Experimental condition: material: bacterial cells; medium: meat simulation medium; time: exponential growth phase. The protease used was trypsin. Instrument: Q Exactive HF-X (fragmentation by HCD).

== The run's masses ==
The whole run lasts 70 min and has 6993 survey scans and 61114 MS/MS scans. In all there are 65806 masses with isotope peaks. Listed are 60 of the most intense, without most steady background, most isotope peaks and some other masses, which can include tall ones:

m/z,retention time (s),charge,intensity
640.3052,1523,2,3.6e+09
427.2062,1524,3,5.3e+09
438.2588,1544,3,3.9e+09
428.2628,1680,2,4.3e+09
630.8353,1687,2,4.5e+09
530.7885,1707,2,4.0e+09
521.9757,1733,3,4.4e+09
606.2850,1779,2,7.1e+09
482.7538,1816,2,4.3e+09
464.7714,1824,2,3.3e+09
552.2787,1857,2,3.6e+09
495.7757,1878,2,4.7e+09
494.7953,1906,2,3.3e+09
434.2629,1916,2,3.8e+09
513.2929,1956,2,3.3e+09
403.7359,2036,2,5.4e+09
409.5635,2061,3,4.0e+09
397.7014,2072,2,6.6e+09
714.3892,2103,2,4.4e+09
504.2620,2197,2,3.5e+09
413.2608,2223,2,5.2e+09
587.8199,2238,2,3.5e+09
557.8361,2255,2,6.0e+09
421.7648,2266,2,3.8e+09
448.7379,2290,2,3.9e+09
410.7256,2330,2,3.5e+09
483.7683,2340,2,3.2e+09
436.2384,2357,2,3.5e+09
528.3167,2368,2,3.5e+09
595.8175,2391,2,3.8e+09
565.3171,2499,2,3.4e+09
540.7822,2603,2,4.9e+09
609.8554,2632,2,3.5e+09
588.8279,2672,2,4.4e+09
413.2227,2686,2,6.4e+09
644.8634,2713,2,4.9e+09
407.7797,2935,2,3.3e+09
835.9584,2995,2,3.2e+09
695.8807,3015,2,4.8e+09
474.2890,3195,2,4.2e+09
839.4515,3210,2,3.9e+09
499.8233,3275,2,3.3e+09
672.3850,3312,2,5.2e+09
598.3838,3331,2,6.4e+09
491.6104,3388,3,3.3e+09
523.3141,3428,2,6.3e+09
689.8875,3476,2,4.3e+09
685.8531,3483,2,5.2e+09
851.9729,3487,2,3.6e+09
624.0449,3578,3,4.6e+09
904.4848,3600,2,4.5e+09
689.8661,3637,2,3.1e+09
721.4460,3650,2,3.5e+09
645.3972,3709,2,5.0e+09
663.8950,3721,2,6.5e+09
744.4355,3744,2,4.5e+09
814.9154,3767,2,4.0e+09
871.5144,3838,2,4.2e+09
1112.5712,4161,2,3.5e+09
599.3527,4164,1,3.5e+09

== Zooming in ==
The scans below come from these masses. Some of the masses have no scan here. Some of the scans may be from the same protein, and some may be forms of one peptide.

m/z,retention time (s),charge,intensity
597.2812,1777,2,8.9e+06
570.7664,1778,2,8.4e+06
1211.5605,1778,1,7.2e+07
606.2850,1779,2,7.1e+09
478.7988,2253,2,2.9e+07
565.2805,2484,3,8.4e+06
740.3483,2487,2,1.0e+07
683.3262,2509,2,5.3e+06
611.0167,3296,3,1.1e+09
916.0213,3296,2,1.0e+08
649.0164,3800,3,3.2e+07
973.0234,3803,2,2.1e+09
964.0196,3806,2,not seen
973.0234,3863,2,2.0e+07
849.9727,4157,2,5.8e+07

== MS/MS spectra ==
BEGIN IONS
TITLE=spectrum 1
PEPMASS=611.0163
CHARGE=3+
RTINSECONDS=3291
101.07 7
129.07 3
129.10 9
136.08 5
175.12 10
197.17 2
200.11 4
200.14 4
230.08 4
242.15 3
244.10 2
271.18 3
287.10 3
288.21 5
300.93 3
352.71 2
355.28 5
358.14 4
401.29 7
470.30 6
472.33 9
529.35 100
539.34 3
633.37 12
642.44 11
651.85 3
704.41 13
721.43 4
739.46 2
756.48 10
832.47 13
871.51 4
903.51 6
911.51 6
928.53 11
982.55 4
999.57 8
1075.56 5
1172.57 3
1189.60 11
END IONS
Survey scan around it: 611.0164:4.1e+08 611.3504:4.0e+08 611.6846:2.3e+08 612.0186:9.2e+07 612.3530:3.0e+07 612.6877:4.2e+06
Peak labels: 175.12 y(1) +R, 288.21 y(2) +L, 401.29 y(3) +L, 472.33 y(4) +A, 529.35 y(5) +G, 642.44 y(6) +I, 756.48 y(7) +N, 871.51 y(8) +D, 928.53 y(9) +G, 999.57 y(10) +A, 355.28 b(3) +KLL, 470.30 b(4) +D, 633.37 b(5) +Y, 704.41 b(6) +A, 352.71 b(6)++, 832.47 b(7) +Q, 903.51 b(8) +A, 1075.56 b(10) +GD, 1189.60 b(11) +N, 651.85 b(12)++ +I, 271.18 y(2)-NH3, 739.46 y(7)-NH3, 911.51 y(9)-NH3, 982.55 y(10)-NH3, 1172.57 b(11)-NH3, 129.07 internal AG, 200.11 internal AQ, 230.08 internal DN, 242.15 internal IGA, 244.10 internal AGD, 287.10 internal GDN, 358.14 internal AGDN, 101.07 Imm-Q, 136.08 Imm-Y
Matches:
#1 KLLDYAQAGDNIGALLR, firm
Protein: Elongation factor Tu (tuf, A0A2R7ZTT3)

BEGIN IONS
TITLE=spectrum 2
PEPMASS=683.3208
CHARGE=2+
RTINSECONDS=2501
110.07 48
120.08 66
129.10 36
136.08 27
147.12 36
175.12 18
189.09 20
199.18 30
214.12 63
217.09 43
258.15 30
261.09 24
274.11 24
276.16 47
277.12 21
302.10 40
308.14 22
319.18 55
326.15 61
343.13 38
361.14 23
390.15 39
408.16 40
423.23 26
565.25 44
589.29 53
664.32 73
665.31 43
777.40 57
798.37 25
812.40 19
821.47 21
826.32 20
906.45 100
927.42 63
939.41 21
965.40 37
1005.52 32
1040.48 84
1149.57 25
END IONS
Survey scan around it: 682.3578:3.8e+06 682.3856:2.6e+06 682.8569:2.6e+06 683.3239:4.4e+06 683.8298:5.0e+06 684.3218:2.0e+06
Peak labels: 175.12 y(1) +R, 798.37 y(6), 927.42 y(7) +E, 589.29 y(9)++ +HI, 189.09 b(2) +TS, 326.15 b(3) +H, 308.14 b(3)-H2O, 110.07 Imm-H, 136.08 Imm-Y
Matches:
#1 TSHIEYETETR, good
Protein: Elongation factor Tu (tuf, A0A2R7ZTT3)

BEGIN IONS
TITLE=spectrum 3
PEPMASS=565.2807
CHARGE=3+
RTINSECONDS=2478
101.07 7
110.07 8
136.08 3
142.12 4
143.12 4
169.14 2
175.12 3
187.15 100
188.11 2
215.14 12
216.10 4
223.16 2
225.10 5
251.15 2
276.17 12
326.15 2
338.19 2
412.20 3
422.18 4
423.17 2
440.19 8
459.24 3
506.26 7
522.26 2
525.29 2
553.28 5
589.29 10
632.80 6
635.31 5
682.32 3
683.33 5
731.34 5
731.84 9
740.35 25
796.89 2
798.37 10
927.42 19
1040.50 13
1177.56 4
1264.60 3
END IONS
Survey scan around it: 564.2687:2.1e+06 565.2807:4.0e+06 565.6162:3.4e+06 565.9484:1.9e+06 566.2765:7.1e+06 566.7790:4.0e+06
Against scan 2, the neutral mass is about 328.19 Da heavier. The peaks in common include that scan's y(1), y(6), y(7) and y(9)++.
Peak labels: 175.12 y(1) +R, 276.17 y(2) +T, 506.26 y(4) +TE, 635.31 y(5) +E, 798.37 y(6) +Y, 927.42 y(7) +E, 1040.50 y(8) +I, 1177.56 y(9) +H, 589.29 y(9)++, 1264.60 y(10) +S, 632.80 y(10)++, 683.33 y(11)++ +T, 740.35 y(12)++ +N, 796.89 y(13)++ +I, 215.14 b(2) +TI, 731.34 y(12)-H2O++, 731.84 y(12)-NH3++, 187.15 a(2), 188.11 internal NT-CO, 216.10 internal NT, 223.16 internal HI-CO, 225.10 internal SH, 251.15 internal HI, 326.15 internal TSH, 338.19 internal SHI, 440.19 internal NTSH, 110.07 Imm-H, 136.08 Imm-Y
Matches:
#1 TINTSHIEYETETR, firm
Protein: Elongation factor Tu (tuf, A0A2R7ZTT3)

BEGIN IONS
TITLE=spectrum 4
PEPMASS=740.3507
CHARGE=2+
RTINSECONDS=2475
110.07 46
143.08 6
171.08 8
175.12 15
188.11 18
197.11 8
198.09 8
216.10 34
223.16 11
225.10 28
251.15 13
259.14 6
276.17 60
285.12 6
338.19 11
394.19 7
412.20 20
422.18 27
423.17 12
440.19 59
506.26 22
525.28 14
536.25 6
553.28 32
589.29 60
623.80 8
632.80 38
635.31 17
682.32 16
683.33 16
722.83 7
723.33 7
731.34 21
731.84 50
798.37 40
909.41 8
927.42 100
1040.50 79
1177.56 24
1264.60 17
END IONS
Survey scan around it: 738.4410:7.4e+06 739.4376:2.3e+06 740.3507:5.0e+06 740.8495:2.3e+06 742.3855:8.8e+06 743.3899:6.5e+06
Relative to scan 2, this peptide measures about 114.06 Da heavier. The peaks in common include scan 2's y(1), y(6), y(7) and y(9)++.
Peak labels: 175.12 y(1) +R, 276.17 y(2) +T, 506.26 y(4) +TE, 635.31 y(5) +E, 798.37 y(6) +Y, 927.42 y(7) +E, 1040.50 y(8) +I, 1177.56 y(9) +H, 589.29 y(9)++, 1264.60 y(10) +S, 632.80 y(10)++, 683.33 y(11)++ +T, 216.10 b(2) +NT, 440.19 b(4) +SH, 553.28 b(5) +I, 682.32 b(6) +E, 259.14 y(2)-NH3, 909.41 y(7)-H2O, 623.80 y(10)-H2O++, 198.09 b(2)-H2O, 285.12 b(3)-H2O, 422.18 b(4)-H2O, 423.17 b(4)-NH3, 536.25 b(5)-NH3, 188.11 a(2), 412.20 a(4), 525.28 a(5), 731.34 precursor-H2O++, 731.84 precursor-NH3++, 197.11 internal SH-CO, 223.16 internal HI-CO, 225.10 internal SH, 251.15 internal HI, 338.19 internal SHI, 110.07 Imm-H
Matches:
#1 NTSHIEYETETR, firm
Protein: Elongation factor Tu (tuf, A0A2R7ZTT3)

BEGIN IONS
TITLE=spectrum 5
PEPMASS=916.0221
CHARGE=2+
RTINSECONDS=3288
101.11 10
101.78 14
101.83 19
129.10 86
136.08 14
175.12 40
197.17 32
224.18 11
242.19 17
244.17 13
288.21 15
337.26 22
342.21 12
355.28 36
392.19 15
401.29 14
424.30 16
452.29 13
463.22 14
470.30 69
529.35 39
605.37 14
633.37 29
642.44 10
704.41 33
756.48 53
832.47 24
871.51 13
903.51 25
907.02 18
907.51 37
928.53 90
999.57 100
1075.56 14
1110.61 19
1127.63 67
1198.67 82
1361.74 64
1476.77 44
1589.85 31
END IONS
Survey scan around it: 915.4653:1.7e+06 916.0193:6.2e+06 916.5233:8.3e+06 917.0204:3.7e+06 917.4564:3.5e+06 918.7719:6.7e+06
Same neutral mass as scan 1, at another charge and at about the same time. The peaks in common include scan 1's y(2), y(3), y(5), y(6), y(7), y(8), y(9) and y(10).
Peak labels: 175.12 y(1) +R, 288.21 y(2) +L, 401.29 y(3) +L, 529.35 y(5) +GA, 642.44 y(6) +I, 756.48 y(7) +N, 871.51 y(8) +D, 928.53 y(9) +G, 999.57 y(10) +A, 1127.63 y(11) +Q, 1198.67 y(12) +A, 1361.74 y(13) +Y, 1476.77 y(14) +D, 1589.85 y(15) +L, 242.19 b(2) +KL, 355.28 b(3) +L, 470.30 b(4) +D, 633.37 b(5) +Y, 704.41 b(6) +A, 832.47 b(7) +Q, 903.51 b(8) +A, 1075.56 b(10) +GD, 1110.61 y(11)-NH3, 224.18 b(2)-H2O, 337.26 b(3)-H2O, 452.29 b(4)-H2O, 101.11 a(1), 605.37 a(5), 907.02 precursor-H2O++, 907.51 precursor-NH3++, 342.21 internal LLD, 392.19 internal LDY, 463.22 internal LDYA, 136.08 Imm-Y
Matches:
#1 KLLDYAQAGDNIGALLR, firm
Protein: Elongation factor Tu (tuf, A0A2R7ZTT3)

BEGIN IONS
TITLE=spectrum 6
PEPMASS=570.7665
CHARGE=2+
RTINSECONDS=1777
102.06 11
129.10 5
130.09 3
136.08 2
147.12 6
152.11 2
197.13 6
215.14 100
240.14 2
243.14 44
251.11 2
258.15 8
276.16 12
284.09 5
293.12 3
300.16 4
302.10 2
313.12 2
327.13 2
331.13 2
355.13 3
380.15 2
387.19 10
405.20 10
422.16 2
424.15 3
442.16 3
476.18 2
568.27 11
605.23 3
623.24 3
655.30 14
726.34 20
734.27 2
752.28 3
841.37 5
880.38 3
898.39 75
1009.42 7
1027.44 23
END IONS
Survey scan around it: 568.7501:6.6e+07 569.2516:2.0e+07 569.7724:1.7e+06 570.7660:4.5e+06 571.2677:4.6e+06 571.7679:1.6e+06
Peak labels: 147.12 y(1) +K, 276.16 y(2) +E, 405.20 y(3) +E, 568.27 y(4) +Y, 655.30 y(5) +S, 726.34 y(6) +A, 841.37 y(7) +D, 898.39 y(8) +G, 1027.44 y(9) +E, 243.14 b(2) +LE, 300.16 b(3) +G, 129.10 y(1)-H2O, 130.09 y(1)-NH3, 258.15 y(2)-H2O, 387.19 y(3)-H2O, 880.38 y(8)-H2O, 1009.42 y(9)-H2O, 215.14 a(2), 251.11 internal SY, 284.09 internal EGD-H2O, 293.12 internal YE, 302.10 internal EGD, 331.13 internal GDAS, 380.15 internal SYE, 422.16 internal YEE, 102.06 Imm-E, 136.08 Imm-Y
Matches:
#1 LEGDASYEEK, firm
Protein: Elongation factor Tu (tuf, A0A2R7ZTT3)

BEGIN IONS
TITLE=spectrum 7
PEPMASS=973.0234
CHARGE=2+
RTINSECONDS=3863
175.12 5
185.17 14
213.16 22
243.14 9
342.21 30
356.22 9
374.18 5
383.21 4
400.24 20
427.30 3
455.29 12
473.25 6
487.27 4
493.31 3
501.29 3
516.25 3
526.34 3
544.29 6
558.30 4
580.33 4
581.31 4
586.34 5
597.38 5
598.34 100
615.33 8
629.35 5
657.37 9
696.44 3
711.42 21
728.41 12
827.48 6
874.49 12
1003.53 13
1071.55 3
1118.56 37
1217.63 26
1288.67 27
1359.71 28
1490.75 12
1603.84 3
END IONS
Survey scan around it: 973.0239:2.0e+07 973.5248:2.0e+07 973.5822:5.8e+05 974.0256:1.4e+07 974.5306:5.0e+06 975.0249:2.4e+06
Peak labels: 175.12 y(1) +R, 400.24 y(3) +PQ, 501.29 y(4) +T, 598.34 y(5) +P, 711.42 y(6) +I, 874.49 y(7) +Y, 1003.53 y(8) +E, 1118.56 y(9) +D, 1217.63 y(10) +V, 1288.67 y(11) +A, 1359.71 y(12) +A, 1490.75 y(13) +M, 1603.84 y(14) +L, 213.16 b(2) +VL, 342.21 b(3) +E, 455.29 b(4) +L, 586.34 b(5) +M, 657.37 b(6) +A, 728.41 b(7) +A, 827.48 b(8) +V, 1071.55 b(10) +DE, 383.21 y(3)-NH3, 580.33 y(5)-H2O, 581.31 y(5)-NH3, 185.17 a(2), 243.14 internal LE, 356.22 internal LEL, 374.18 internal ELM, 487.27 internal LELM
Matches:
#1 VLELMAAVDEYIPTPQR, firm
Protein: Elongation factor Tu (tuf, A0A2R7ZTT3)

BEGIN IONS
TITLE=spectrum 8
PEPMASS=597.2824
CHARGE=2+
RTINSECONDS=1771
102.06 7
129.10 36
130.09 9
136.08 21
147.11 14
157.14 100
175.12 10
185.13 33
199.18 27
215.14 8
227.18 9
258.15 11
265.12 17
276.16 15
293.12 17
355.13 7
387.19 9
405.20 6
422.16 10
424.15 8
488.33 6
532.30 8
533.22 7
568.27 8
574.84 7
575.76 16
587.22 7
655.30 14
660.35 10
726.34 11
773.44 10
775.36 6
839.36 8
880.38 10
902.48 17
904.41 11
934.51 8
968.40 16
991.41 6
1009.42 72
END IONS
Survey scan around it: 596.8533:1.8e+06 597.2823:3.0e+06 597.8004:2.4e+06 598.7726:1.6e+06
Against scan 6, this peptide measures about 53.03 Da heavier. The two peak together, so the shorter may have broken off the longer in the ion source. Shared peaks include scan 6's y(1), y(2), y(3), y(4), y(5) and y(6).
Peak labels: 147.11 y(1) +K, 276.16 y(2) +E, 405.20 y(3) +E, 568.27 y(4) +Y, 655.30 y(5) +S, 726.34 y(6) +A, 880.38 y(8) +GD(-h2o), 1009.42 y(9) +E, 185.13 b(2) +AL, 129.10 y(1)-H2O, 130.09 y(1)-NH3, 258.15 y(2)-H2O, 387.19 y(3)-H2O, 991.41 y(9)-H2O, 157.14 a(2), 265.12 internal YE-CO, 293.12 internal YE, 355.13 internal EGD(-h2o)A, 422.16 internal YEE, 102.06 Imm-E, 136.08 Imm-Y
Matches:
#1 ALEGD(-h2o)ASYEEK, good
#2 ALE(-h2o)GDASYEEK, speculative
Protein: Elongation factor Tu (tuf, A0A2R7ZTT3)

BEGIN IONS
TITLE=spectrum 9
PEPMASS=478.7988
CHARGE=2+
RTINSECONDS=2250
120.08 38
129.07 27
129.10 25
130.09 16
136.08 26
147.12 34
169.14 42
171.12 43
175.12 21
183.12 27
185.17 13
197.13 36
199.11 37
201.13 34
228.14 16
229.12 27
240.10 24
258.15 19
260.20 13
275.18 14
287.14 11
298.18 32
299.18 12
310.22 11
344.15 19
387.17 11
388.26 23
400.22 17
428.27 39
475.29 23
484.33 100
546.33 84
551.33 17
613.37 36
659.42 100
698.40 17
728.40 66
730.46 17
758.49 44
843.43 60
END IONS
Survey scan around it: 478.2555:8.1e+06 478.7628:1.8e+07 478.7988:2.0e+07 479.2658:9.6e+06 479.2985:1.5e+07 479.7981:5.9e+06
Peak labels: 147.12 y(1) +K, 260.20 y(2) +L, 475.29 y(5) +GSA, 546.33 y(6) +A, 659.42 y(7) +I, 758.49 y(8) +V, 428.27 y(9)++ +P, 199.11 b(2) +TP, 298.18 b(3) +V, 129.10 y(1)-H2O, 130.09 y(1)-NH3, 171.12 a(2), 287.14 internal AGSA, 310.22 internal PVI
Matches:
#1 TPVIAGSALK, firm
Protein: Elongation factor Tu (tuf, A0A2R7ZTT3)

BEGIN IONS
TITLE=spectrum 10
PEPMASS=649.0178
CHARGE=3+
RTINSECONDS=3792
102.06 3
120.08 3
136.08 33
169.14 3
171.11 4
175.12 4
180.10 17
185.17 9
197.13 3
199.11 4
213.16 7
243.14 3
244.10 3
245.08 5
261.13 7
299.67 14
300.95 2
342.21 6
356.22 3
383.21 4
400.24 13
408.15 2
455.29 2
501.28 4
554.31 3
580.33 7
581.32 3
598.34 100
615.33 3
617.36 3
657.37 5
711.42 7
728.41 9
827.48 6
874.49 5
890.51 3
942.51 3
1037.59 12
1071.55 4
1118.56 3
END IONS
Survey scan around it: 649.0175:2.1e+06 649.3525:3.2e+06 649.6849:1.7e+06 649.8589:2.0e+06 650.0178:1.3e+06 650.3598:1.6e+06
Same neutral mass as scan 7, in a different charge state. Shared peaks include that scan's b(10), y(1), y(3), y(4), y(5), y(6), y(7) and y(9).
Peak labels: 175.12 y(1) +R, 400.24 y(3) +PQ, 501.28 y(4) +T, 598.34 y(5) +P, 299.67 y(5)++, 711.42 y(6) +I, 874.49 y(7) +Y, 1118.56 y(9) +DE, 213.16 b(2) +VL, 342.21 b(3) +E, 455.29 b(4) +L, 657.37 b(6) +MA, 728.41 b(7) +A, 827.48 b(8) +V, 942.51 b(9) +D, 1071.55 b(10) +E, 383.21 y(3)-NH3, 580.33 y(5)-H2O, 185.17 a(2), 171.11 internal AV, 199.11 internal PT, 243.14 internal LE, 245.08 internal DE, 356.22 internal LEL, 408.15 internal DEY, 102.06 Imm-E, 136.08 Imm-Y
Matches:
#1 VLELMAAVDEYIPTPQR, firm
Protein: Elongation factor Tu (tuf, A0A2R7ZTT3)

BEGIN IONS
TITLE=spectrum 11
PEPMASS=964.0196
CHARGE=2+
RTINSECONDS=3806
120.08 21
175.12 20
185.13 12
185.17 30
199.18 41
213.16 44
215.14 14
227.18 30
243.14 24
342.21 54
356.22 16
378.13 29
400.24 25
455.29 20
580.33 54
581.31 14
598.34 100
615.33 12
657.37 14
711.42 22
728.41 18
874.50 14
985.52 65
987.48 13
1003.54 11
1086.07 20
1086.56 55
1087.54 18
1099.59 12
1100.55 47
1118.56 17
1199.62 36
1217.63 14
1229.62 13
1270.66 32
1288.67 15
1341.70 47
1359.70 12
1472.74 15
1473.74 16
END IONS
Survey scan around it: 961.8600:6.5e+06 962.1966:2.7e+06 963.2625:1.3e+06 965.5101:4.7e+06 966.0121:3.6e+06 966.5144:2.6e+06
Peak labels: nothing assigned
Matches: unknown

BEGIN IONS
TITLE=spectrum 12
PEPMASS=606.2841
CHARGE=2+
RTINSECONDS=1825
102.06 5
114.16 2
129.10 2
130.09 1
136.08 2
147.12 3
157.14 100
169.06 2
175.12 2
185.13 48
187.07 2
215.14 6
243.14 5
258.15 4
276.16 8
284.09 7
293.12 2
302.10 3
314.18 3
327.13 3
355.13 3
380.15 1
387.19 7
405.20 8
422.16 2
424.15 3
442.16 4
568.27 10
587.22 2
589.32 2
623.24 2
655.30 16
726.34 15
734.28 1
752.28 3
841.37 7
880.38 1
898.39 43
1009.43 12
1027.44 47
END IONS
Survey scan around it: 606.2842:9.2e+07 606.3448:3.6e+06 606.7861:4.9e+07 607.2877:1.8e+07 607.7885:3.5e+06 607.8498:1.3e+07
Relative to scan 8, the neutral mass is about 18.00 Da heavier. Shared peaks include that scan's b(2), y(1), y(2), y(3), y(4), y(5) and y(6). Shifted by that mass: that scan's y(8) to 898.39, y(9) to 1027.44.
Peak labels: 147.12 y(1) +K, 276.16 y(2) +E, 405.20 y(3) +E, 568.27 y(4) +Y, 655.30 y(5) +S, 726.34 y(6) +A, 841.37 y(7) +D, 898.39 y(8) +G, 1027.44 y(9) +E, 185.13 b(2) +AL, 314.18 b(3) +E, 129.10 y(1)-H2O, 130.09 y(1)-NH3, 258.15 y(2)-H2O, 387.19 y(3)-H2O, 880.38 y(8)-H2O, 1009.43 y(9)-H2O, 157.14 a(2), 169.06 internal EG-H2O, 187.07 internal EG, 215.14 internal LE-CO, 243.14 internal LE, 284.09 internal EGD-H2O, 293.12 internal YE, 302.10 internal EGD, 380.15 internal SYE, 422.16 internal YEE, 102.06 Imm-E, 136.08 Imm-Y
Matches:
#1 ALEGDASYEEK, firm
Protein: Elongation factor Tu (tuf, A0A2R7ZTT3)

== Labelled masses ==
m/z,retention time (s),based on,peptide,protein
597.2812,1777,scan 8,ALEGD(-h2o)ASYEEK (site uncertain),tuf
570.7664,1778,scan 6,LEGDASYEEK,tuf
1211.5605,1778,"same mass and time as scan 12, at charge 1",ALEGDASYEEK,tuf
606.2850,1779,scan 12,ALEGDASYEEK,tuf
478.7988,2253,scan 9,TPVIAGSALK,tuf
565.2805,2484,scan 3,TINTSHIEYETETR,tuf
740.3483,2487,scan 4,NTSHIEYETETR,tuf
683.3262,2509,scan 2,TSHIEYETETR,tuf
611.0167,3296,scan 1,KLLDYAQAGDNIGALLR,tuf
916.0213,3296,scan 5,KLLDYAQAGDNIGALLR,tuf
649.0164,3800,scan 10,VLELMAAVDEYIPTPQR,tuf
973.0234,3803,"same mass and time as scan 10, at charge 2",VLELMAAVDEYIPTPQR,tuf
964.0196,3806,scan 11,unassigned,-
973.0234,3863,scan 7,VLELMAAVDEYIPTPQR,tuf
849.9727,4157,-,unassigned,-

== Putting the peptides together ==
- Scans 1, 2, 3, 4, 5, 6, 7, 8, 9, 10 and 12: 8 peptides of Elongation factor Tu (tuf, A0A2R7ZTT3). These scans cover residues 62-75, 168-205 and 265-281 of its 395 residues.